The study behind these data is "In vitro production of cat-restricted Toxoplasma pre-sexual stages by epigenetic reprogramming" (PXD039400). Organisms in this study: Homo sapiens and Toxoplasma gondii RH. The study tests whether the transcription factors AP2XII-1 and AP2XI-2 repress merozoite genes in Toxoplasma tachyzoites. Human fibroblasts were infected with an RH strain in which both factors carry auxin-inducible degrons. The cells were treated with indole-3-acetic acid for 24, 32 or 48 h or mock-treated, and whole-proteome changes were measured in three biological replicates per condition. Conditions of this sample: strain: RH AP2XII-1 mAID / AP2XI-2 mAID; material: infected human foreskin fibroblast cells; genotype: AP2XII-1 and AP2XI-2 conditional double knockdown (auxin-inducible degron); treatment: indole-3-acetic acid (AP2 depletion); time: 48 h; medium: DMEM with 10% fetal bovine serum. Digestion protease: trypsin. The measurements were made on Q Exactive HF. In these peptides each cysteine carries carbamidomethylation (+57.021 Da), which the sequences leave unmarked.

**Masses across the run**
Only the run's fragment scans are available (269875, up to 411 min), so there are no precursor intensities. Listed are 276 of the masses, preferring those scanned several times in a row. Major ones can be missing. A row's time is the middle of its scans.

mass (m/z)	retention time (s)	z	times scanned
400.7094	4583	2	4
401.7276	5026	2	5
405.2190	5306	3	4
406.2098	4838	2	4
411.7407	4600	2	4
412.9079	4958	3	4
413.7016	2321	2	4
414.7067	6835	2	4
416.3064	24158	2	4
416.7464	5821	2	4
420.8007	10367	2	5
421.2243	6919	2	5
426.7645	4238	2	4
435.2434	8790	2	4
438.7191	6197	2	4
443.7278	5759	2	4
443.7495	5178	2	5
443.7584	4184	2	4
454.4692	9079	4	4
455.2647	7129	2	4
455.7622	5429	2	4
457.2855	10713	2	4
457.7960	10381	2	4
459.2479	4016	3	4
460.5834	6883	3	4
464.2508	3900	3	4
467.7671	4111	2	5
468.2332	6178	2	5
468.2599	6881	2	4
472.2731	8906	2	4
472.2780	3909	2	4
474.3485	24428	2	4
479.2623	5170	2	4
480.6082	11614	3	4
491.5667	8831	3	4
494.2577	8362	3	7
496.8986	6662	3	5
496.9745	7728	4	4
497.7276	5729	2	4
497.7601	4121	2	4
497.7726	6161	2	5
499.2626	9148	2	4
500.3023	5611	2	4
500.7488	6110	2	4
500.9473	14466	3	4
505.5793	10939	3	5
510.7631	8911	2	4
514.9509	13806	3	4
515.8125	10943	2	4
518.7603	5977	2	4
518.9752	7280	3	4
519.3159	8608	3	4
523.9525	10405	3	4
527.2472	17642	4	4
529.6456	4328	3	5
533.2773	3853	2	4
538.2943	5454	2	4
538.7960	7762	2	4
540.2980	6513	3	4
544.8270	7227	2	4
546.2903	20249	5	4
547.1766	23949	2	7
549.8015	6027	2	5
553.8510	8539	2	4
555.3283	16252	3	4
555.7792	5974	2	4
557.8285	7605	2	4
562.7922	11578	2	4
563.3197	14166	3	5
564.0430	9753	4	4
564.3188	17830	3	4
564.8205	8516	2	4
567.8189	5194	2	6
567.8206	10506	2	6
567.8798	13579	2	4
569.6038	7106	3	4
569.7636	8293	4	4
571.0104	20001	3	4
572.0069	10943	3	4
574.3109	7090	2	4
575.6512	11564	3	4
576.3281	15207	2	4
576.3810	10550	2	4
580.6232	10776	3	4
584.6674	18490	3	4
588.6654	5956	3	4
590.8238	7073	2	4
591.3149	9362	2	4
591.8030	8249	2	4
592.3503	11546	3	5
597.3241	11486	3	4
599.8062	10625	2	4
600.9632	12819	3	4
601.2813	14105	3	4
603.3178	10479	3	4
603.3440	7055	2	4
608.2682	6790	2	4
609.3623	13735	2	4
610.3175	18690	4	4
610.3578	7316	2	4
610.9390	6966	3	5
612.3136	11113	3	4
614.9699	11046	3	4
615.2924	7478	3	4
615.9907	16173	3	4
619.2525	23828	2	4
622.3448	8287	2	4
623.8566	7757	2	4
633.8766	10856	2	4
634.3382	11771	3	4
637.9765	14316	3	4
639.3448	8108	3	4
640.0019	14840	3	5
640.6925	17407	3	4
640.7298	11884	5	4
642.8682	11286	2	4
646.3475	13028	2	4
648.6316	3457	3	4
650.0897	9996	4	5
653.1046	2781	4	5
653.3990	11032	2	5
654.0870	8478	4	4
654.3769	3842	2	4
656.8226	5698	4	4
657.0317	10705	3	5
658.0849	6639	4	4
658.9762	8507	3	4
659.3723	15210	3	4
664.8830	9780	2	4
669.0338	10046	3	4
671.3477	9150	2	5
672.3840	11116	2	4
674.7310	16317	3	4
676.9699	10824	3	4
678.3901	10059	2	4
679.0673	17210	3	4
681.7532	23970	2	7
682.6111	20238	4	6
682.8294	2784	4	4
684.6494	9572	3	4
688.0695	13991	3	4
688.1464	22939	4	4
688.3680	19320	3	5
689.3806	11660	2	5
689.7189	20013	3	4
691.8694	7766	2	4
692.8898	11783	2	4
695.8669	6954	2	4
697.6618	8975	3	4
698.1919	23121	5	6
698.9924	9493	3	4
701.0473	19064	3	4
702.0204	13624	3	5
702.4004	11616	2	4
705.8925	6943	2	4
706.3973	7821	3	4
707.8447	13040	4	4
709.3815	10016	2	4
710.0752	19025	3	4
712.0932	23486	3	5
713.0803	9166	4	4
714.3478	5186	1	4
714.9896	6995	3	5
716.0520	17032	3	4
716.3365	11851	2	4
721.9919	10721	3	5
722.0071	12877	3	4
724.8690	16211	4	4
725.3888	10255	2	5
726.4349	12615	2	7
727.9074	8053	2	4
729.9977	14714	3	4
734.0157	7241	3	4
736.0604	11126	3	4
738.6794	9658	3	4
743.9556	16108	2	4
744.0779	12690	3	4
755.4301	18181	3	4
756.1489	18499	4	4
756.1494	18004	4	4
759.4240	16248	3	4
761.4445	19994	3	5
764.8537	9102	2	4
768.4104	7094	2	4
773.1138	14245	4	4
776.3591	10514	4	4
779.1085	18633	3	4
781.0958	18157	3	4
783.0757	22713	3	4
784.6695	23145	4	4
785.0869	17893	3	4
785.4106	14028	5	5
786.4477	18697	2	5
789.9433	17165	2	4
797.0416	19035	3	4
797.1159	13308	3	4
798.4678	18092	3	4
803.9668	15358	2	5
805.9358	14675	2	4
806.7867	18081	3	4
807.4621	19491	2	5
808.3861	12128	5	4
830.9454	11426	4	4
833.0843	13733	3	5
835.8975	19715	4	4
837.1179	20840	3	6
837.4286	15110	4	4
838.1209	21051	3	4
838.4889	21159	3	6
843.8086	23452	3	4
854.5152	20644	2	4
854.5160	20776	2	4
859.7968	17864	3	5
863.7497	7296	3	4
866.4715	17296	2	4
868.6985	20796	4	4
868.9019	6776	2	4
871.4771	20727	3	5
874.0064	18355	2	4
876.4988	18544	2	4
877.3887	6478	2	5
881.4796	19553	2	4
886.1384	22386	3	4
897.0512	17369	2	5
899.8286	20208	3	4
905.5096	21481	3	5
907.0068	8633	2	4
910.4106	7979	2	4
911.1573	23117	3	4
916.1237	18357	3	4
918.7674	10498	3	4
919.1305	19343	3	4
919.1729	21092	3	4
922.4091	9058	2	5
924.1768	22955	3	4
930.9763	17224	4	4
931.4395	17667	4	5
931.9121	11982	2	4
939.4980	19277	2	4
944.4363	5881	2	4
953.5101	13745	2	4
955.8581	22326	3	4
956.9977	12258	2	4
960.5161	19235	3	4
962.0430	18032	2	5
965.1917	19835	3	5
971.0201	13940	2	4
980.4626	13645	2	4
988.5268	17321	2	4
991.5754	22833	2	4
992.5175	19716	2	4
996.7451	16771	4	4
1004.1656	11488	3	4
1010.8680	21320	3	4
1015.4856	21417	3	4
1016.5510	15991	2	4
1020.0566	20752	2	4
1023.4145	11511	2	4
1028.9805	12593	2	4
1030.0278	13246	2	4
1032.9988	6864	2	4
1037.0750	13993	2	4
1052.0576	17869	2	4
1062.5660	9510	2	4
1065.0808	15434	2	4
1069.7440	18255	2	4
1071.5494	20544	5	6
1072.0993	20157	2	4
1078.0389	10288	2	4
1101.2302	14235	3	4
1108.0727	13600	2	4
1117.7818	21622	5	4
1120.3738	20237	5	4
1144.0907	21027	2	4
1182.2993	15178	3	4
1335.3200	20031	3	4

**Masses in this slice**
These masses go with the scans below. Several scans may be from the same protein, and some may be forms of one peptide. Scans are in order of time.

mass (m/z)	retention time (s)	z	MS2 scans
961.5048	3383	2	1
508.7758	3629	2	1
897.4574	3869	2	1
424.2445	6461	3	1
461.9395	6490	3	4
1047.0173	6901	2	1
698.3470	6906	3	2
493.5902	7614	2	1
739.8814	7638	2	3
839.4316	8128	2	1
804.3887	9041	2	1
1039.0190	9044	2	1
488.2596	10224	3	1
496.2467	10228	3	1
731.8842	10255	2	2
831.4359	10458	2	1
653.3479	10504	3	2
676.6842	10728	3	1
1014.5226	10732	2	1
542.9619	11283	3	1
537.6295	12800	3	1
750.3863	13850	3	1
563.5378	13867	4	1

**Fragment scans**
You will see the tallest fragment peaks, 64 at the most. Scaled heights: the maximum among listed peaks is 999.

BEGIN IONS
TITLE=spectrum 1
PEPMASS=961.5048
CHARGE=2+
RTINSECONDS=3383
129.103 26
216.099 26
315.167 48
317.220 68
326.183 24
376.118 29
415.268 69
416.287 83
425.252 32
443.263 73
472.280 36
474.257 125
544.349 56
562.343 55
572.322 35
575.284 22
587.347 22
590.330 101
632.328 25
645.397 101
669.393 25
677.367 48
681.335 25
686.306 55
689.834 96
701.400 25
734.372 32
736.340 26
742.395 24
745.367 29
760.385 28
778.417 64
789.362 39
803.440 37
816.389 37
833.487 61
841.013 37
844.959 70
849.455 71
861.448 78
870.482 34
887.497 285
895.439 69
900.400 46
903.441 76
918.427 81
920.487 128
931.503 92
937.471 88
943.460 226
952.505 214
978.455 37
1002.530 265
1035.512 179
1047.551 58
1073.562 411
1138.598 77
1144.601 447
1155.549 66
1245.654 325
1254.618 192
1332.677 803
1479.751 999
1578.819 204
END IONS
Fragment assignments: 317.22 [y_3 +GIK], 416.29 [y_4 +V], 544.35 [y_5 +Q], 645.40 [y_6 +T], 887.50 [y_8 +NQ], 1002.53 [y_9 +D], 1073.56 [y_10 +A], 1144.60 [y_11 +A], 1245.65 [y_12 +T], 1332.68 [y_13 +S], 1479.75 [y_14 +F], 1578.82 [y_15 +V], 443.26 [b_4], 590.33 [b_5 +F], 677.37 [b_6 +S], 778.42 [b_7 +T], 849.46 [b_8 +A], 920.49 [b_9 +A], 1035.51 [b_10 +D], 575.28 [b_11++ +N], 689.83 [b_13++ +QT], 129.10 [y_1-H2O], 870.48 [y_8-NH3], 326.18 [b_3-H2O], 425.25 [b_4-H2O], 572.32 [b_5-H2O], 415.27 [a_4], 952.51 [p-H2O++], 216.10 [internal-SQ], 315.17 [internal-SQV]
First choice: KSQVFSTAADNQTQVGIK (very strong, 99%)
Source protein: Heat shock protein (BN1205_000570, B6KHU4, Toxoplasma gondii)

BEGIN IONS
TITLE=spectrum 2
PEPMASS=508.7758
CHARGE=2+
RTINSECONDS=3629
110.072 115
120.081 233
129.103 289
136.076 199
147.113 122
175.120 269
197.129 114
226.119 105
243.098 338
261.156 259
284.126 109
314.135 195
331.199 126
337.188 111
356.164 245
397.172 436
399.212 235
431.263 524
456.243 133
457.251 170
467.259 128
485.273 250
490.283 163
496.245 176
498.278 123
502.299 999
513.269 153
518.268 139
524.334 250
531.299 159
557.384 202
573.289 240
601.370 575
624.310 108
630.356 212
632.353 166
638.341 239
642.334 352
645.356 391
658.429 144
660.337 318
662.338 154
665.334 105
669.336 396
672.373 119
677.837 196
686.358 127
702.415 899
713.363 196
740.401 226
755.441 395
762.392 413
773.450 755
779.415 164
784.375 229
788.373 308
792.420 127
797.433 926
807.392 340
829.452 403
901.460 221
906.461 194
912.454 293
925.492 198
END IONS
Fragment assignments: 147.11 [y_1 +K], 331.20 [y_3 +PS], 645.36 [y_6 +GKE], 792.42 [y_7 +F], 686.36 [b_6], 129.10 [y_1-H2O], 669.34 [b_6-NH3], 197.13 [a_2], 120.08 [imm F]
First choice: (-17.03)-QIFGKEPSK (strong, 90%)
Source protein: Heat shock protein (BN1205_000570, B6KHU4, Toxoplasma gondii)

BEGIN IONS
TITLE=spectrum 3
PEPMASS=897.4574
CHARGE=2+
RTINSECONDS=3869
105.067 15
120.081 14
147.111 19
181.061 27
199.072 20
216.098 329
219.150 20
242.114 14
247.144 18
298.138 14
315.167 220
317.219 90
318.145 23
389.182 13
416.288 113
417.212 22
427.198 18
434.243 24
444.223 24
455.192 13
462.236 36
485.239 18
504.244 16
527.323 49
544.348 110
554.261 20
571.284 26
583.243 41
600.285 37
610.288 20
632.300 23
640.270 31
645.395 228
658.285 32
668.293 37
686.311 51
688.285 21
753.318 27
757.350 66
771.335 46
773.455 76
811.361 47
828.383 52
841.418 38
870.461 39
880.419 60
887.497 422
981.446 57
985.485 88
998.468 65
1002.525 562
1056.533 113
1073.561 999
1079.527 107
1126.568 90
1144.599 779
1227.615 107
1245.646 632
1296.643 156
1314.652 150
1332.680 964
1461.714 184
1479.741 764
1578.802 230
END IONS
Relative to scan 1, the neutral mass is about 128.09 Da lighter. Recurring here: that scan's y_8, y_9, y_10, y_11, y_12, y_13, y_14 and y_15. Shifted by that mass: that scan's b_4 to 315.17 (b_3 here), b_5 to 462.24 (b_4 here).
Fragment assignments: 147.11 [y_1 +K], 317.22 [y_3 +GI], 416.29 [y_4 +V], 544.35 [y_5 +Q], 645.40 [y_6 +T], 773.46 [y_7 +Q], 887.50 [y_8 +N], 1002.53 [y_9 +D], 1073.56 [y_10 +A], 1144.60 [y_11 +A], 1245.65 [y_12 +T], 1332.68 [y_13 +S], 1479.74 [y_14 +F], 1578.80 [y_15 +V], 216.10 [b_2 +SQ], 315.17 [b_3 +V], 462.24 [b_4 +F], 527.32 [y_5-NH3], 1056.53 [y_10-NH3], 199.07 [b_2-NH3], 298.14 [b_3-NH3], 444.22 [b_4-H2O], 632.30 [b_6-H2O], 434.24 [a_4], 219.15 [internal-VF-CO], 247.14 [internal-VF], 120.08 [imm F]
First choice: SQVFSTAADNQTQVGIK (very strong, 99%)
Source protein: Heat shock protein (BN1205_000570, B6KHU4, Toxoplasma gondii)

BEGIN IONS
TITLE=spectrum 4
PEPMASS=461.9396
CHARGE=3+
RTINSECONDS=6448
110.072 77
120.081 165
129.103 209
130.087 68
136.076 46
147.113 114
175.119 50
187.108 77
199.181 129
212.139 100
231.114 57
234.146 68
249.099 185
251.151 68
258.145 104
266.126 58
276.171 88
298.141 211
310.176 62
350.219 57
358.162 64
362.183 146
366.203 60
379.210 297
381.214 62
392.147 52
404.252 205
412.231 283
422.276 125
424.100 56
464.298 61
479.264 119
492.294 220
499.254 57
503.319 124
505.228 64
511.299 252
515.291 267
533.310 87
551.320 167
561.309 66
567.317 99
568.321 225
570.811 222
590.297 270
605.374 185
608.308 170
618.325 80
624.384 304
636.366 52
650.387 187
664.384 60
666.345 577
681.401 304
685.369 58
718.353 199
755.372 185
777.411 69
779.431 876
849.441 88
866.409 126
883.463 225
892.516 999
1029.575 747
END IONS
Fragment assignments: 147.11 [y_1 +K], 422.28 [y_3 +FK], 551.32 [y_4 +E], 666.35 [y_5 +D], 779.43 [y_6 +I], 892.52 [y_7 +L], 1029.58 [y_8 +H], 515.29 [y_8++], 492.29 [b_4], 605.37 [b_5 +L], 129.10 [y_1-H2O], 130.09 [y_1-NH3], 533.31 [y_4-H2O], 381.21 [y_6-H2O++], 570.81 [y_9-NH3++], 199.18 [a_2], 464.30 [a_4], 251.15 [internal-HL], 266.13 [internal-QH], 276.17 [internal-FK], 358.16 [internal-IDE], 379.21 [internal-LQH], 392.15 [internal-DEF], 479.26 [internal-HLID], 505.23 [internal-IDEF], 110.07 [imm H], 120.08 [imm F]
First choice: ILQHLIDEFKK (very strong, 99%)
Source protein: Heat shock protein (BN1205_000570, B6KHU4, Toxoplasma gondii)

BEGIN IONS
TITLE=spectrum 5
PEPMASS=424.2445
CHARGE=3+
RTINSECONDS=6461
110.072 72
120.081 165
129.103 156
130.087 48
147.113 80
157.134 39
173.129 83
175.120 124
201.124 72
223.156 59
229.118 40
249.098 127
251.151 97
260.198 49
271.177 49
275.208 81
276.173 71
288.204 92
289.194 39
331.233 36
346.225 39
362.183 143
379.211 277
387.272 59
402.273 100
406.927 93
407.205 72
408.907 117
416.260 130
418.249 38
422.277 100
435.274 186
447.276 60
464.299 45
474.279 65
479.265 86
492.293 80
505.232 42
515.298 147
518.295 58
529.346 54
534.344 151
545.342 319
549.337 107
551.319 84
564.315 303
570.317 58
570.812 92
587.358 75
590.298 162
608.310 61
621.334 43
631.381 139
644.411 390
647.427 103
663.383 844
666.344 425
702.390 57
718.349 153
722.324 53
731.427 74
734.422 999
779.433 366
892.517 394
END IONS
Compared with scan 4, the neutral mass is about 113.09 Da lighter. The peaks in common include scan 4's y_1, y_3, y_4, y_5, y_6, y_7 and y_8++. Moved by the same mass: that scan's b_4 to 379.21 (b_3 here), b_5 to 492.29 (b_4 here).
Fragment assignments: 147.11 [y_1 +K], 275.21 [y_2 +K], 422.28 [y_3 +F], 551.32 [y_4 +E], 666.34 [y_5 +D], 779.43 [y_6 +I], 892.52 [y_7 +L], 515.30 [y_8++ +H], 379.21 [b_3 +LQH], 492.29 [b_4 +L], 129.10 [y_1-H2O], 130.09 [y_1-NH3], 570.32 [y_9-H2O++], 570.81 [y_9-NH3++], 362.18 [b_3-NH3], 474.28 [b_4-H2O], 702.39 [b_6-H2O], 464.30 [a_4], 479.27 [internal-HLID], 505.23 [internal-IDEF], 110.07 [imm H], 120.08 [imm F]
First choice: LQHLIDEFKK (very strong, 99%)
Source protein: Heat shock protein (BN1205_000570, B6KHU4, Toxoplasma gondii)

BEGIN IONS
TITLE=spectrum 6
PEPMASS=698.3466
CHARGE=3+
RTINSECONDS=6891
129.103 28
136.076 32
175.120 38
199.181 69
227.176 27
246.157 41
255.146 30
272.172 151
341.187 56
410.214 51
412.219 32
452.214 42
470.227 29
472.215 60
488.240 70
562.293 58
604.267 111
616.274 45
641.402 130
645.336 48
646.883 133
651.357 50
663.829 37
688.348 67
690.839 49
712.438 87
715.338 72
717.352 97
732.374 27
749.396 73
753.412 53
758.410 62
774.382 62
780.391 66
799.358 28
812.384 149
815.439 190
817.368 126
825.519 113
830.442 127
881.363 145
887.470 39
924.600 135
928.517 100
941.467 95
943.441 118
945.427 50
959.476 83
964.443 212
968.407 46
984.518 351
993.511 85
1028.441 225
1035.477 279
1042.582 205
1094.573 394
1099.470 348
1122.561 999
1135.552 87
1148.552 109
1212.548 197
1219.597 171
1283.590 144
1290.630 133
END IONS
Fragment assignments: 562.29 [y_5], 881.36 [y_8 +GM(+15.99)D], 1028.44 [y_9 +F], 1099.47 [y_10 +A], 1212.55 [y_11 +L], 1283.59 [y_12 +A], 812.38 [y_16++], 227.18 [b_2 +II], 129.10 [y_1-H2O], 817.37 [y_8-CH4SO], 1035.48 [y_10-CH4SO], 1148.55 [y_11-CH4SO], 1219.60 [y_12-CH4SO], 1290.63 [y_13-CH4SO], 780.39 [y_16-CH4SO++], 199.18 [a_2]
First choice: IINEPTAAALAFGM(+15.99)DKDDGK (strong, 90%)
Source protein: Heat shock protein (BN1205_000570, B6KHU4, Toxoplasma gondii)

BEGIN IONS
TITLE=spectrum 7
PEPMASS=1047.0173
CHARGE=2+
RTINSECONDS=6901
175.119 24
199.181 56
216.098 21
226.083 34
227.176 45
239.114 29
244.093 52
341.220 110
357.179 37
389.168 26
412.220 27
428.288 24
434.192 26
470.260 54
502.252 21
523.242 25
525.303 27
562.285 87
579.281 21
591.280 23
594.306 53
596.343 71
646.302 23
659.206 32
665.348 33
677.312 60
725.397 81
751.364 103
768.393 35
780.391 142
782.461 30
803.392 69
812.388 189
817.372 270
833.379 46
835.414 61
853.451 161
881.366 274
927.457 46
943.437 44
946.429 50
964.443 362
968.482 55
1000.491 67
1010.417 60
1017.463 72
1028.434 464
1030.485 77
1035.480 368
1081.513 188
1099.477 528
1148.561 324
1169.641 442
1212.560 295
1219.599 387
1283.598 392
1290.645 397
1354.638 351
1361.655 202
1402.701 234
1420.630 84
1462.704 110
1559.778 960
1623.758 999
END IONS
Same neutral mass as scan 6, at another charge and at about the same time. Shared peaks include that scan's b_2, y_5, y_8, y_9, y_10, y_11, y_12 and y_16++.
Fragment assignments: 434.19 [y_4], 562.29 [y_5 +K], 677.31 [y_6 +D], 881.37 [y_8 +GM(+15.99)], 1028.43 [y_9 +F], 1099.48 [y_10 +A], 1212.56 [y_11 +L], 1283.60 [y_12 +A], 1354.64 [y_13 +A], 1623.76 [y_16 +PTA], 812.39 [y_16++], 227.18 [b_2 +II], 341.22 [b_3 +N], 470.26 [b_4 +E], 817.37 [y_8-CH4SO], 964.44 [y_9-CH4SO], 1010.42 [y_9-H2O], 1035.48 [y_10-CH4SO], 1148.56 [y_11-CH4SO], 1219.60 [y_12-CH4SO], 1559.78 [y_16-CH4SO], 780.39 [y_16-CH4SO++], 803.39 [y_16-H2O++], 199.18 [a_2], 216.10 [internal-NE-CO], 226.08 [internal-NE-H2O], 244.09 [internal-NE], 357.18 [internal-INE], 412.22 [internal-PTAAA], 525.30 [internal-PTAAAL]
First choice: IINEPTAAALAFGM(+15.99)DKDDGK (very strong, 99%)
Source protein: Heat shock protein (BN1205_000570, B6KHU4, Toxoplasma gondii)

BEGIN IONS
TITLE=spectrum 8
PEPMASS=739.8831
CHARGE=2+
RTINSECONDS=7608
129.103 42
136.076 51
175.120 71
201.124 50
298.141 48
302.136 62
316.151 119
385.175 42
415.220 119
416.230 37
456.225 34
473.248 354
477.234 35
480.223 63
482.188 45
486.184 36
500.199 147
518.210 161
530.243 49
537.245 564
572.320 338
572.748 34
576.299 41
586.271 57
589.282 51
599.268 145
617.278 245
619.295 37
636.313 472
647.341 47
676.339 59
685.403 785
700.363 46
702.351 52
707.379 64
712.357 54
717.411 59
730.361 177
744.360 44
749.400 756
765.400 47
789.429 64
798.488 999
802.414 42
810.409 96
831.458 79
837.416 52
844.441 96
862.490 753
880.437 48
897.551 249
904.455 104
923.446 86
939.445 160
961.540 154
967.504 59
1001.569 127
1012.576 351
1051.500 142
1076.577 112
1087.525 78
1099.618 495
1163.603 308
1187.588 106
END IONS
Fragment assignments: 175.12 [y_1 +R], 480.22 [y_4 +GM(+15.99)T], 537.25 [y_5 +G], 636.31 [y_6 +V], 749.40 [y_7 +L], 862.49 [y_8 +I], 1076.58 [y_10 +DV], 1163.60 [y_11 +S], 316.15 [b_3 +SDL], 518.21 [b_5 +SD], 617.28 [b_6 +V], 730.36 [b_7 +I], 473.25 [y_5-CH4SO], 685.40 [y_7-CH4SO], 798.49 [y_8-CH4SO], 897.55 [y_9-CH4SO], 1012.58 [y_10-CH4SO], 1099.62 [y_11-CH4SO], 298.14 [b_3-H2O], 385.18 [b_4-H2O], 500.20 [b_5-H2O], 599.27 [b_6-H2O], 712.36 [b_7-H2O], 589.28 [a_6], 201.12 [internal-LS], 302.14 [internal-SDV], 415.22 [internal-LSDV]
First choice: SDLSDVILVGGM(+15.99)TR (very strong, 99%)
Source protein: Heat shock protein (BN1205_000570, B6KHU4, Toxoplasma gondii)

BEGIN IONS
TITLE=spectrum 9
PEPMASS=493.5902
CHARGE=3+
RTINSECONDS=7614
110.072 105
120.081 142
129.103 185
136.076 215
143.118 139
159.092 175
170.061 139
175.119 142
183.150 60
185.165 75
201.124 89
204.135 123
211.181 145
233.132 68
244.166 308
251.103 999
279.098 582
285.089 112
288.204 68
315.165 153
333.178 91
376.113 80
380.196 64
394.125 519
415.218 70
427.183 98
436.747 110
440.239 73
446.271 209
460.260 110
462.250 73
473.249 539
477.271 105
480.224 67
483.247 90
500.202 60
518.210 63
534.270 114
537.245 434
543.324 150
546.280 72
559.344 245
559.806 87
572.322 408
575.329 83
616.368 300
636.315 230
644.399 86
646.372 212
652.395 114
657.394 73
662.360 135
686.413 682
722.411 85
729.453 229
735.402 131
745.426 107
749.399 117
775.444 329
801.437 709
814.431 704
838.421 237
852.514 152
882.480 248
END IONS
The same neutral mass as scan 8, in a different charge state and at about the same time. Recurring here: scan 8's b_5, y_1, y_4, y_5, y_6 and y_7.
Fragment assignments: 175.12 [y_1 +R], 480.22 [y_4 +GM(+15.99)T], 537.25 [y_5 +G], 636.32 [y_6 +V], 749.40 [y_7 +L], 518.21 [b_5], 473.25 [y_5-CH4SO], 500.20 [b_5-H2O]
First choice: SDLSDVILVGGM(+15.99)TR (strong, 90%)
Source protein: Heat shock protein (BN1205_000570, B6KHU4, Toxoplasma gondii)

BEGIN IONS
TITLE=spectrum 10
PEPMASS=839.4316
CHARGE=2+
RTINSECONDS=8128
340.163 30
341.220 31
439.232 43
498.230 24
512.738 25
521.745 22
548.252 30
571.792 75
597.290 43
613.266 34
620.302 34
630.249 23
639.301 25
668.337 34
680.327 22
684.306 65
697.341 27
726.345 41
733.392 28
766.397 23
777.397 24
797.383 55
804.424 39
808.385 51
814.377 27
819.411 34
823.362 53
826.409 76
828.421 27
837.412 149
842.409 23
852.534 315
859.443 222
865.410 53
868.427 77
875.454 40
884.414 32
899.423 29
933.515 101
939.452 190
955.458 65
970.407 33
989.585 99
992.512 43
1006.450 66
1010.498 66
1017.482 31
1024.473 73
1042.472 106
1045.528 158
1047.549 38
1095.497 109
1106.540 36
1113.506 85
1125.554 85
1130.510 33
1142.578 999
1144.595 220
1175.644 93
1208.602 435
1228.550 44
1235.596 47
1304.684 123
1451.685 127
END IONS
Relative to scan 6, the neutral mass is about 415.17 Da lighter. Shifted by that mass: that scan's y_9 to 613.27 (y_5 here), y_10 to 684.31 (y_6 here), y_11 to 797.38 (y_7 here), y_12 to 868.43 (y_8 here).
Fragment assignments: 613.27 [y_5], 684.31 [y_6 +A], 797.38 [y_7 +L], 868.43 [y_8 +A], 939.45 [y_9 +A], 1010.50 [y_10 +A], 1208.60 [y_12 +PT], 1451.69 [y_14 +NE], 726.35 [y_14++], 341.22 [b_3 +IIN], 620.30 [y_6-CH4SO], 733.39 [y_7-CH4SO], 804.42 [y_8-CH4SO], 1047.55 [y_11-CH4SO], 1144.60 [y_12-CH4SO]
First choice: IINEPTAAALAFGM(+15.99)DK (very strong, 99%)
Source protein: Heat shock protein (BN1205_000570, B6KHU4, Toxoplasma gondii)
Probable co-eluting peptide: SAPGGQVTQSEASAVPWWQQNVGK, 3+, precursor 838.08. Ions: 498.23 [b_6], 826.41 [b_9], 859.44 [y_7], 1045.53 [y_8], 1142.58 [y_9]

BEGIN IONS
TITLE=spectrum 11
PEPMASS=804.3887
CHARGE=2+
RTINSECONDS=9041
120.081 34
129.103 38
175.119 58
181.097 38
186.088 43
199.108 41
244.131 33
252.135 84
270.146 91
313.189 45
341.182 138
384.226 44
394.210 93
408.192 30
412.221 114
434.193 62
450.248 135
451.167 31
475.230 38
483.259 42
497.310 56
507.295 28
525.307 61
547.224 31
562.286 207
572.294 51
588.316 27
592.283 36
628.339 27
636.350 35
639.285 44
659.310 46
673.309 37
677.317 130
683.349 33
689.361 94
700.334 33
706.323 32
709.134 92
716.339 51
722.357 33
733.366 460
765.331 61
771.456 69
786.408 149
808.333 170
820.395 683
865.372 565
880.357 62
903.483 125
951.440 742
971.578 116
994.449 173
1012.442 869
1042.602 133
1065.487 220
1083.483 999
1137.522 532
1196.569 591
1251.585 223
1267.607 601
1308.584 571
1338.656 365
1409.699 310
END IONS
Relative to scan 7, this peptide measures about 485.26 Da lighter. Shared peaks include that scan's y_4, y_5 and y_6.
Fragment assignments: 434.19 [y_4], 562.29 [y_5 +K], 677.32 [y_6 +D], 865.37 [y_8 +GM], 1012.44 [y_9 +F], 1083.48 [y_10 +A], 1196.57 [y_11 +L], 1267.61 [y_12 +A], 1338.66 [y_13 +A], 1409.70 [y_14 +A], 199.11 [b_2 +PT], 270.15 [b_3 +A], 341.18 [b_4 +A], 412.22 [b_5 +A], 525.31 [b_6 +L], 129.10 [y_1-H2O], 659.31 [y_6-H2O], 994.45 [y_9-H2O], 1065.49 [y_10-H2O], 181.10 [b_2-H2O], 252.14 [b_3-H2O], 394.21 [b_5-H2O], 507.30 [b_6-H2O], 313.19 [a_4], 384.23 [a_5], 497.31 [a_6], 244.13 [internal-DK], 451.17 [internal-FGMD], 120.08 [imm F]
First choice: PTAAALAFGMDKDDGK (very strong, 98%)
Source protein: Heat shock protein (BN1205_000570, B6KHU4, Toxoplasma gondii)

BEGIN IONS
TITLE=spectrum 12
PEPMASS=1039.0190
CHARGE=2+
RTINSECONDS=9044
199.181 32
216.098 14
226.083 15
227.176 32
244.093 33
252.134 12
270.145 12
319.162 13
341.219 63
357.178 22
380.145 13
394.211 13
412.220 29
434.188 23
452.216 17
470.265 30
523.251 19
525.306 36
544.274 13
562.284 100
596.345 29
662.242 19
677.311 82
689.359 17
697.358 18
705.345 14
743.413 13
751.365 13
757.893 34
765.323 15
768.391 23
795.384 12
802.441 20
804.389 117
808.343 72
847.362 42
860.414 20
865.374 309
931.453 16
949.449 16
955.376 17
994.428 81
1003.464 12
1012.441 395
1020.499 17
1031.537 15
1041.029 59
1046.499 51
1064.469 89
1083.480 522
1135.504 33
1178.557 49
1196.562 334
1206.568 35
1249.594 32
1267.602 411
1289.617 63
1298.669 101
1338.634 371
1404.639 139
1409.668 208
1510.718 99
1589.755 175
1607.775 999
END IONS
Against scan 6, the neutral mass is about 15.99 Da lighter. The peaks in common include scan 6's b_2 and y_5. Moved by the same mass: scan 6's y_8 to 865.37, y_9 to 1012.44, y_10 to 1083.48, y_11 to 1196.56, y_12 to 1267.60.
Fragment assignments: 319.16 [y_3 +DGK], 434.19 [y_4 +D], 562.28 [y_5 +K], 677.31 [y_6 +D], 808.34 [y_7 +M], 865.37 [y_8 +G], 1012.44 [y_9 +F], 1083.48 [y_10 +A], 1196.56 [y_11 +L], 1267.60 [y_12 +A], 1338.63 [y_13 +A], 1409.67 [y_14 +A], 705.35 [y_14++], 1510.72 [y_15 +T], 1607.78 [y_16 +P], 804.39 [y_16++], 227.18 [b_2 +II], 341.22 [b_3 +N], 470.27 [b_4 +E], 544.27 [y_5-H2O], 847.36 [y_8-H2O], 994.43 [y_9-H2O], 1178.56 [y_11-H2O], 1249.59 [y_12-H2O], 1589.76 [y_16-H2O], 795.38 [y_16-H2O++], 199.18 [a_2], 216.10 [internal-NE-CO], 226.08 [internal-NE-H2O], 244.09 [internal-NE], 252.13 [internal-PTA-H2O], 270.15 [internal-PTA], 357.18 [internal-INE], 412.22 [internal-PTAAA], 525.31 [internal-PTAAAL]
First choice: IINEPTAAALAFGMDKDDGK (very strong, 99%)
Source protein: Heat shock protein (BN1205_000570, B6KHU4, Toxoplasma gondii)

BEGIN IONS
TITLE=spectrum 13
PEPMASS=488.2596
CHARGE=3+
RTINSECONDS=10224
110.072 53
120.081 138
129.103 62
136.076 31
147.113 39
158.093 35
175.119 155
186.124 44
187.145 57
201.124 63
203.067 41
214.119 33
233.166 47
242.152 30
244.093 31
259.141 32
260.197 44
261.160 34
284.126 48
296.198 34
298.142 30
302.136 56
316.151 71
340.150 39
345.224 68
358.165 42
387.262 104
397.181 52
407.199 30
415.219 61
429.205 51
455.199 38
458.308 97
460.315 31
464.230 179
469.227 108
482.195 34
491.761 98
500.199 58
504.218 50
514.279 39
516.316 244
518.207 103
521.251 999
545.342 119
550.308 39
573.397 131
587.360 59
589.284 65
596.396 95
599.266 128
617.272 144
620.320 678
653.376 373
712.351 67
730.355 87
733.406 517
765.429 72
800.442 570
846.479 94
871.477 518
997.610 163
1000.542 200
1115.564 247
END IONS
Against scan 9, the neutral mass is about 15.99 Da lighter. The peaks in common include that scan's b_5 and y_1. Moved by the same mass: scan 9's y_4 to 464.23, y_5 to 521.25, y_6 to 620.32, y_7 to 733.41.
Fragment assignments: 175.12 [y_1 +R], 464.23 [y_4 +GMT], 521.25 [y_5 +G], 620.32 [y_6 +V], 733.41 [y_7 +L], 846.48 [y_8 +I], 203.07 [b_2 +SD], 316.15 [b_3 +L], 518.21 [b_5 +SD], 617.27 [b_6 +V], 730.36 [b_7 +I], 158.09 [y_1-NH3], 259.14 [y_2-NH3], 504.22 [y_5-NH3], 298.14 [b_3-H2O], 500.20 [b_5-H2O], 599.27 [b_6-H2O], 712.35 [b_7-H2O], 589.28 [a_6], 201.12 [internal-LS], 214.12 [internal-VGG], 284.13 [internal-SDV-H2O], 302.14 [internal-SDV], 415.22 [internal-LSDV]
First choice: SDLSDVILVGGMTR (very strong, 99%)
Source protein: Heat shock protein (BN1205_000570, B6KHU4, Toxoplasma gondii)

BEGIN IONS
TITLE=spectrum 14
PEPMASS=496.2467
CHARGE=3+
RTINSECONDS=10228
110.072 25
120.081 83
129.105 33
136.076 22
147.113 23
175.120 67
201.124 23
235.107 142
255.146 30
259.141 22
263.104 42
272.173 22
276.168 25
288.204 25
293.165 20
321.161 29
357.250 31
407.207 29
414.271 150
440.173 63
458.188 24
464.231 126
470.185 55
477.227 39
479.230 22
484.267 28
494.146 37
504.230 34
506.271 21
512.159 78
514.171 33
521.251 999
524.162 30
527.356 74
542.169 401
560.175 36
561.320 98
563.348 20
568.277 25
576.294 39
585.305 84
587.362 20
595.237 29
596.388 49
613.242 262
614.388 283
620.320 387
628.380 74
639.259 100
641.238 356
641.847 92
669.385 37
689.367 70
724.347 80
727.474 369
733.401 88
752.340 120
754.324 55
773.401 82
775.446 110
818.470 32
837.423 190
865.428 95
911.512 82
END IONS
Against scan 13, the neutral mass is about 23.96 Da heavier. Recurring here: that scan's y_1, y_4, y_5, y_6 and y_7. Shifted by that mass: that scan's b_5 to 542.17, b_6 to 641.24, b_7 to 754.32.
Fragment assignments: 175.12 [y_1 +R], 276.17 [y_2 +T], 407.21 [y_3 +M], 464.23 [y_4 +G], 521.25 [y_5 +G], 620.32 [y_6 +V], 733.40 [y_7 +L], 542.17 [b_5], 641.24 [b_6 +V], 754.32 [b_7 +I], 259.14 [y_2-NH3], 504.23 [y_5-NH3], 524.16 [b_5-H2O], 514.17 [a_5], 613.24 [a_6], 201.12 [internal-LS]
First choice: SDLSDVILVGGMTR with an aluminium ion in place of three protons (+23.958 Da); the site is not settled (strong, 90%)
Source protein: Heat shock protein (BN1205_000570, B6KHU4, Toxoplasma gondii)

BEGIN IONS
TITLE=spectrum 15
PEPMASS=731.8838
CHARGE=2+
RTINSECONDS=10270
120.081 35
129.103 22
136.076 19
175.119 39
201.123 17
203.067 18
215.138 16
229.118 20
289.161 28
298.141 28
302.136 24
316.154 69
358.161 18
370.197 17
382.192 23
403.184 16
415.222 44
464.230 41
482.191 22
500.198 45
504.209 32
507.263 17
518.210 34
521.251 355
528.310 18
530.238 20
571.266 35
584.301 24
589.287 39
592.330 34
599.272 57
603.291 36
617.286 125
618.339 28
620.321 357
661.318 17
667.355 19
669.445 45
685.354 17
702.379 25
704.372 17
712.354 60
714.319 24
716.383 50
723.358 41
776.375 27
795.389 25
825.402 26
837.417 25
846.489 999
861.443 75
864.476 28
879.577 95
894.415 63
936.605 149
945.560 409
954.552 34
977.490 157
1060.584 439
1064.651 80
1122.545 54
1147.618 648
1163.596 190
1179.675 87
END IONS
The same neutral mass as scan 13, at another charge. Shared peaks include scan 13's b_3, b_5, b_6, y_1, y_4, y_5, y_6 and y_8.
Fragment assignments: 175.12 [y_1 +R], 464.23 [y_4 +GMT], 521.25 [y_5 +G], 620.32 [y_6 +V], 846.49 [y_8 +IL], 945.56 [y_9 +V], 1060.58 [y_10 +D], 1147.62 [y_11 +S], 203.07 [b_2 +SD], 316.15 [b_3 +L], 403.18 [b_4 +S], 518.21 [b_5 +D], 617.29 [b_6 +V], 603.29 [y_6-NH3], 716.38 [y_7-NH3], 298.14 [b_3-H2O], 500.20 [b_5-H2O], 599.27 [b_6-H2O], 712.35 [b_7-H2O], 589.29 [a_6], 201.12 [internal-LS], 229.12 [internal-DL], 302.14 [internal-SDV], 415.22 [internal-LSDV]
First choice: SDLSDVILVGGMTR (very strong, 99%)
Source protein: Heat shock protein (BN1205_000570, B6KHU4, Toxoplasma gondii)

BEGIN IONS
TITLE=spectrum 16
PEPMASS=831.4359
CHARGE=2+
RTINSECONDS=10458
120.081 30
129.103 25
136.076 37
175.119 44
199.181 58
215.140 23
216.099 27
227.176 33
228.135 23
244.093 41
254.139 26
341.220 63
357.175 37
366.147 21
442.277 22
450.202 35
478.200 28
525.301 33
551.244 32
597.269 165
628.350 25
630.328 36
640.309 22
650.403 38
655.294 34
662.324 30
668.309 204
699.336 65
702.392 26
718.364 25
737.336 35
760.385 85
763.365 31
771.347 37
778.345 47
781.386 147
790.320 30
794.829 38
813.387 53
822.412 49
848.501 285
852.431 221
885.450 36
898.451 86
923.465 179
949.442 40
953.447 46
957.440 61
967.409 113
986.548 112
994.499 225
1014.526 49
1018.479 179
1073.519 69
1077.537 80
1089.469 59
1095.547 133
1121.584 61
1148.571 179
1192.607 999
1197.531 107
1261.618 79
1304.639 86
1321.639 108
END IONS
Against scan 10, this peptide measures about 15.99 Da lighter. Recurring here: that scan's b_3. Shifted by that mass: scan 10's y_5 to 597.27, y_6 to 668.31, y_7 to 781.39, y_8 to 852.43, y_9 to 923.47.
Fragment assignments: 450.20 [y_4], 597.27 [y_5 +F], 668.31 [y_6 +A], 781.39 [y_7 +L], 852.43 [y_8 +A], 923.47 [y_9 +A], 994.50 [y_10 +A], 1095.55 [y_11 +T], 1192.61 [y_12 +P], 1321.64 [y_13 +E], 227.18 [b_2 +II], 341.22 [b_3 +N], 129.10 [y_1-H2O], 1077.54 [y_11-H2O], 1304.64 [y_13-NH3], 199.18 [a_2], 822.41 [p-H2O++], 216.10 [internal-NE-CO], 228.14 [internal-IN], 244.09 [internal-NE], 357.18 [internal-INE], 525.30 [internal-PTAAAL], 120.08 [imm F]
First choice: IINEPTAAALAFGMDK (very strong, 99%)
Source protein: Heat shock protein (BN1205_000570, B6KHU4, Toxoplasma gondii)

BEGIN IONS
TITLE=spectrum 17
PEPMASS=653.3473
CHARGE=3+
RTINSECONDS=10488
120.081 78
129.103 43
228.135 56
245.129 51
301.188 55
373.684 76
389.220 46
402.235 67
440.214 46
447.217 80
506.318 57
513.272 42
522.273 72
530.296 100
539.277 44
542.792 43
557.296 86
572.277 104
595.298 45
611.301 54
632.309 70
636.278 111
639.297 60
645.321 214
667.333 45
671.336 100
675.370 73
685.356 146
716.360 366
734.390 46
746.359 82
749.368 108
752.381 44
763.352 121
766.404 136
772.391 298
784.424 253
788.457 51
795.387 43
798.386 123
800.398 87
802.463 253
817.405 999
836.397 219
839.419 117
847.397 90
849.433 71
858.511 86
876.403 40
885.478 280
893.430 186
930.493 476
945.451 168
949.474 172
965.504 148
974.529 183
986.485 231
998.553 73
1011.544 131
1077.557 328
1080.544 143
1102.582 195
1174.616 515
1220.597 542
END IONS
Fragment assignments: 301.19 [y_3 +GPK], 402.24 [y_4 +T], 530.30 [y_5 +Q], 645.32 [y_6 +D], 716.36 [y_7 +A], 817.41 [y_8 +T], 930.49 [y_9 +I], 1077.56 [y_10 +F], 539.28 [y_10++], 1174.62 [y_11 +P], 228.14 [b_2 +VQ], 557.30 [b_5 +TEV], 671.34 [b_6 +N], 784.42 [b_7 +L], 129.10 [y_1-H2O], 513.27 [y_5-NH3], 440.21 [b_4-H2O], 766.40 [b_7-H2O], 245.13 [internal-PF], 120.08 [imm F]
First choice: VQTEVNLPFITADQTGPK (very strong, 99%)
Source protein: Heat shock protein (BN1205_000570, B6KHU4, Toxoplasma gondii)

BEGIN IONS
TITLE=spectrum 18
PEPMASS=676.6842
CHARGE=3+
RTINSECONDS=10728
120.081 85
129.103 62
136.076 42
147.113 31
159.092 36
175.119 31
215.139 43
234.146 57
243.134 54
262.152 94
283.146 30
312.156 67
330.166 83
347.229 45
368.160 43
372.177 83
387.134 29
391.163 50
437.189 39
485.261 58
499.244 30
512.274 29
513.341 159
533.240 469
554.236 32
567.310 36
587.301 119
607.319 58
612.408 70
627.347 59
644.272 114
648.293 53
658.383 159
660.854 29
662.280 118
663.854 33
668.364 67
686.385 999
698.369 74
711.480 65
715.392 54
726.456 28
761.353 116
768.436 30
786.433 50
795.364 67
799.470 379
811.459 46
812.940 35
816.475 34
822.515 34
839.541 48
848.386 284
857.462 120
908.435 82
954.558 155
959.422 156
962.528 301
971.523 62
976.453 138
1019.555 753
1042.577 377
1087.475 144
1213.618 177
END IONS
Fragment assignments: 147.11 [y_1 +K], 533.24 [y_4 +PCE], 662.28 [y_5 +E], 761.35 [y_6 +V], 848.39 [y_7 +S], 976.45 [y_8 +Q], 243.13 [b_2 +LE], 372.18 [b_3 +E], 485.26 [b_4 +L], 698.37 [b_7 +VGG], 811.46 [b_8 +L], 129.10 [y_1-H2O], 644.27 [y_5-H2O], 959.42 [y_8-NH3], 1087.48 [y_9-NH3], 215.14 [a_2], 387.13 [internal-EPC]
First choice: LEELVGGLLQQSVEPCEK (very strong, 99%)
Source protein: Heat shock protein (BN1205_000570, B6KHU4, Toxoplasma gondii)
Probable co-eluting peptide: DAFGYLPVIDSR, 2+, precursor 676.85. Ions: 175.12 [y_1], 262.15 [y_2], 391.16 [b_4], 686.39 [y_6], 799.47 [y_7], 962.53 [y_8], 1019.56 [y_9]

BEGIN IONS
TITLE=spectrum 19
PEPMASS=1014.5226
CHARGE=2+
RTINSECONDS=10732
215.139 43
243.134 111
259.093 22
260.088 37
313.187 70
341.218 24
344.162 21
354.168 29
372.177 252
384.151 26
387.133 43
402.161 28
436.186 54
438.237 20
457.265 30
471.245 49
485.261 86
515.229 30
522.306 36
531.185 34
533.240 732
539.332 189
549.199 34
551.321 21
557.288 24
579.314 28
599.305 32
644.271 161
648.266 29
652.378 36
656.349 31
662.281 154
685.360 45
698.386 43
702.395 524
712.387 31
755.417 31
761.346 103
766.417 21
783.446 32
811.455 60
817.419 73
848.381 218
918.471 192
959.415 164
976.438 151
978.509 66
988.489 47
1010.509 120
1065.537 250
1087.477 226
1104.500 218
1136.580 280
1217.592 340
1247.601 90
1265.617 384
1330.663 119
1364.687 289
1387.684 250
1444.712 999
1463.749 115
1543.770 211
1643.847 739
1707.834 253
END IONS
The same neutral mass as scan 18, in a different charge state and at about the same time. The peaks in common include that scan's b_3, b_4, b_8, y_4, y_5, y_6, y_7 and y_8.
Fragment assignments: 436.19 [y_3 +CEK], 533.24 [y_4 +P], 662.28 [y_5 +E], 761.35 [y_6 +V], 848.38 [y_7 +S], 976.44 [y_8 +Q], 1104.50 [y_9 +Q], 1217.59 [y_10 +L], 1330.66 [y_11 +L], 1387.68 [y_12 +G], 1444.71 [y_13 +G], 1543.77 [y_14 +V], 243.13 [b_2 +LE], 372.18 [b_3 +E], 485.26 [b_4 +L], 811.46 [b_8], 515.23 [y_4-H2O], 644.27 [y_5-H2O], 959.42 [y_8-NH3], 1087.48 [y_9-NH3], 354.17 [b_3-H2O], 215.14 [a_2], 457.27 [a_4], 259.09 [internal-EE], 341.22 [internal-GGLL], 387.13 [internal-EPC], 471.25 [internal-EELV]
First choice: LEELVGGLLQQSVEPCEK (very strong, 99%)
Source protein: Heat shock protein (BN1205_000570, B6KHU4, Toxoplasma gondii)
Probable co-eluting peptide: SGDAAM(+15.99)VNMEPSKPM(+15.99)VVEAFTDYPPLGR, 3+, precursor 1014.48. Ions: 260.09 [b_3], 402.16 [b_5], 539.33 [y_5], 549.20 [b_6], 648.27 [b_7], 702.40 [y_6], 817.42 [y_7], 918.47 [y_8], 1065.54 [y_9], 1136.58 [y_10], 1265.62 [y_11], 1364.69 [y_12], 1463.75 [y_13], 1707.83 [y_15]

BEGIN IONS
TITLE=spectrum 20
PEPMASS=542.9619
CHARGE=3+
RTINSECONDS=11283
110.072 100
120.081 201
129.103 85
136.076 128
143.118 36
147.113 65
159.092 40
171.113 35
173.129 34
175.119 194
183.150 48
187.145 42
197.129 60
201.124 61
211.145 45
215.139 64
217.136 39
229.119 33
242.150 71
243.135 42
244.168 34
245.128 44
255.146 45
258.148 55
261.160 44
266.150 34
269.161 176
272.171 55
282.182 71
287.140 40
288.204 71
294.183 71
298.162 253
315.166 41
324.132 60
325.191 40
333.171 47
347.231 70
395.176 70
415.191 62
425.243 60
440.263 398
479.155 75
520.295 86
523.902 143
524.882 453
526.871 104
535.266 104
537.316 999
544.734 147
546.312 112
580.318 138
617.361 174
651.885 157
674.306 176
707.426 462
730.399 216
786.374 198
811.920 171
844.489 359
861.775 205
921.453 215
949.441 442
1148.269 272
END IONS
Fragment assignments: 175.12 [y_1 +R], 272.17 [y_2 +P], 440.26 [y_4 +PA], 537.32 [y_5 +P], 269.16 [y_5++], 707.43 [y_7 +GI], 255.15 [y_2-NH3], 197.13 [b_2-CH4SO], 266.15 [internal-PPA], 120.08 [imm F]
First choice: M(+15.99)LGQFDLVGIPPAPR (strong, 90%)
Source protein: Heat shock protein (BN1205_000570, B6KHU4, Toxoplasma gondii)

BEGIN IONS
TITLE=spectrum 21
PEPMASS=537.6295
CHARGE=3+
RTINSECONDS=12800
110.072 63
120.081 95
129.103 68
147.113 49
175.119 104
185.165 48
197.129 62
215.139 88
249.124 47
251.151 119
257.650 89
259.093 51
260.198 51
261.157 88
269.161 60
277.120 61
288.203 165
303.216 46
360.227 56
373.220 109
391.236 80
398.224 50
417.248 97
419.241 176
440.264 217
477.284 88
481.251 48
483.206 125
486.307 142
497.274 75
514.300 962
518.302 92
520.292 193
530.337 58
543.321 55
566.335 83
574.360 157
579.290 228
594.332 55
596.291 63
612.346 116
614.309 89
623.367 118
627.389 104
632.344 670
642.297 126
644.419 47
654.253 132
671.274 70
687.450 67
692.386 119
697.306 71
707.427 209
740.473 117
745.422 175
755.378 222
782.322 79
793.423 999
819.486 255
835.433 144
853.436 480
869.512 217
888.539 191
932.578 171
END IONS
Relative to scan 20, this peptide measures about 16.00 Da lighter. The peaks in common include scan 20's y_1, y_4, y_5++ and y_7.
Fragment assignments: 175.12 [y_1 +R], 440.26 [y_4 +PAP], 269.16 [y_5++ +P], 707.43 [y_7 +GI], 520.29 [y_5-NH3], 120.08 [imm F]
First choice: MLGQFDLVGIPPAPR (strong, 90%)
Source protein: Heat shock protein (BN1205_000570, B6KHU4, Toxoplasma gondii)

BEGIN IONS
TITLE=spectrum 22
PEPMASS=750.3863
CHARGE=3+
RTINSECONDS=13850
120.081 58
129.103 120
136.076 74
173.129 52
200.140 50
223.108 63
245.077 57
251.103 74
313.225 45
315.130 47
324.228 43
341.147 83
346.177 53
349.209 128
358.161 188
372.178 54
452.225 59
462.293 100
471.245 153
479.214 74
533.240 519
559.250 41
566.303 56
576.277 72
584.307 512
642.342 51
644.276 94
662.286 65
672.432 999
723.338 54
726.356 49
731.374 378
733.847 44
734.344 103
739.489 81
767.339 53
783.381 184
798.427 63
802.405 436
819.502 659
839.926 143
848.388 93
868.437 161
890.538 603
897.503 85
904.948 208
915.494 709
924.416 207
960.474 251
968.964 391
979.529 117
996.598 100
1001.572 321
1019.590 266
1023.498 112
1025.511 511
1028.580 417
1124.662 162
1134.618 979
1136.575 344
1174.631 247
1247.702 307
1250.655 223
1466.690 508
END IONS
Fragment assignments: -
First choice: not identified

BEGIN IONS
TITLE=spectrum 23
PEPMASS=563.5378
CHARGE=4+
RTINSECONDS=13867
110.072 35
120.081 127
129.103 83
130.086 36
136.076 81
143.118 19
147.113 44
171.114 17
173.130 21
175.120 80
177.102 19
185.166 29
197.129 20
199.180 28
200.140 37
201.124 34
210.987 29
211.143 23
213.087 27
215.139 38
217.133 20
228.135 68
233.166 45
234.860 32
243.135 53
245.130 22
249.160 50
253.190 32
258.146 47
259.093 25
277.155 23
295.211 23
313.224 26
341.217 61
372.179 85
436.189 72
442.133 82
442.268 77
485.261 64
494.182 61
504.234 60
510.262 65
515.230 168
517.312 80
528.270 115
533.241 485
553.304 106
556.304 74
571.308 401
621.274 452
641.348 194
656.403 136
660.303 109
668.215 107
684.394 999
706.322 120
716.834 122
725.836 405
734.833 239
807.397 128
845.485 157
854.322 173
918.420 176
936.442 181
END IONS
Fragment assignments: 147.11 [y_1 +K], 436.19 [y_3 +CE], 533.24 [y_4 +P], 621.27 [y_10++], 706.32 [y_12++ +GL], 734.83 [y_13++ +G], 200.14 [b_2 +AK], 313.22 [b_3 +L], 442.27 [b_4 +E], 571.31 [b_5 +E], 684.39 [b_6 +L], 129.10 [y_1-H2O], 130.09 [y_1-NH3], 258.15 [y_2-H2O], 515.23 [y_4-H2O], 854.32 [y_7-H2O], 725.84 [y_13-H2O++], 295.21 [b_3-H2O], 553.30 [b_5-H2O], 277.16 [b_5-H2O++], 656.40 [a_6], 143.12 [internal-GL-CO], 171.11 [internal-GL], 215.14 [internal-LE-CO], 228.14 [internal-GGL], 243.14 [internal-LE], 259.09 [internal-EE], 341.22 [internal-GGLL], 372.18 [internal-LEE], 485.26 [internal-LEEL]
First choice: AKLEELVGGLLQQSVEPCEK with an aluminium ion in place of three protons (+23.958 Da) (unlocalised) (strong, 90%)
Source protein: Heat shock protein (BN1205_000570, B6KHU4, Toxoplasma gondii)

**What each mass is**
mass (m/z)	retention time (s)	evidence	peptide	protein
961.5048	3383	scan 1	KSQVFSTAADNQTQVGIK	Heat shock protein (B6KHU4)
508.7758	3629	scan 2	(-17.03)-QIFGKEPSK	Heat shock protein (B6KHU4)
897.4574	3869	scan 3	SQVFSTAADNQTQVGIK	Heat shock protein (B6KHU4)
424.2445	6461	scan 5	LQHLIDEFKK	Heat shock protein (B6KHU4)
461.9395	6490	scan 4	ILQHLIDEFKK	Heat shock protein (B6KHU4)
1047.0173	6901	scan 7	IINEPTAAALAFGM(+15.99)DKDDGK	Heat shock protein (B6KHU4)
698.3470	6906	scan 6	IINEPTAAALAFGM(+15.99)DKDDGK	Heat shock protein (B6KHU4)
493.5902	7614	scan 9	SDLSDVILVGGM(+15.99)TR	Heat shock protein (B6KHU4)
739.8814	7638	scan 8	SDLSDVILVGGM(+15.99)TR	Heat shock protein (B6KHU4)
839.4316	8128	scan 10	IINEPTAAALAFGM(+15.99)DK	Heat shock protein (B6KHU4)
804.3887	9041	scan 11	PTAAALAFGMDKDDGK	Heat shock protein (B6KHU4)
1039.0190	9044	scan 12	IINEPTAAALAFGMDKDDGK	Heat shock protein (B6KHU4)
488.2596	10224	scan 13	SDLSDVILVGGMTR	Heat shock protein (B6KHU4)
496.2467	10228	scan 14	SDLSDVILVGGMTR and an aluminium ion in place of three protons (+23.958 Da), position not fixed by the fragments	Heat shock protein (B6KHU4)
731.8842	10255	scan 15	SDLSDVILVGGMTR	Heat shock protein (B6KHU4)
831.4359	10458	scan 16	IINEPTAAALAFGMDK	Heat shock protein (B6KHU4)
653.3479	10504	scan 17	VQTEVNLPFITADQTGPK	Heat shock protein (B6KHU4)
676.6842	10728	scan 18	LEELVGGLLQQSVEPCEK	Heat shock protein (B6KHU4)
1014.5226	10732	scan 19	LEELVGGLLQQSVEPCEK	Heat shock protein (B6KHU4)
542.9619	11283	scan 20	M(+15.99)LGQFDLVGIPPAPR	Heat shock protein (B6KHU4)
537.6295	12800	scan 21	MLGQFDLVGIPPAPR	Heat shock protein (B6KHU4)
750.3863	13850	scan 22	unknown	-
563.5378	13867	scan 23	AKLEELVGGLLQQSVEPCEK + an aluminium ion in place of three protons (+23.958 Da) (site open)	Heat shock protein (B6KHU4)

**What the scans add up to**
- Scans 1, 2, 3, 4, 5, 6, 7, 8, 9, 10, 11, 12, 13, 14, 15, 16, 17, 18, 19, 20, 21 and 23: 13 peptides of Heat shock protein (BN1205_000570, B6KHU4, Toxoplasma gondii). These scans cover residues 273-292, 336-346, 377-394, 403-422, 432-445, 455-463, 522-539 and 553-567 of its 728 residues.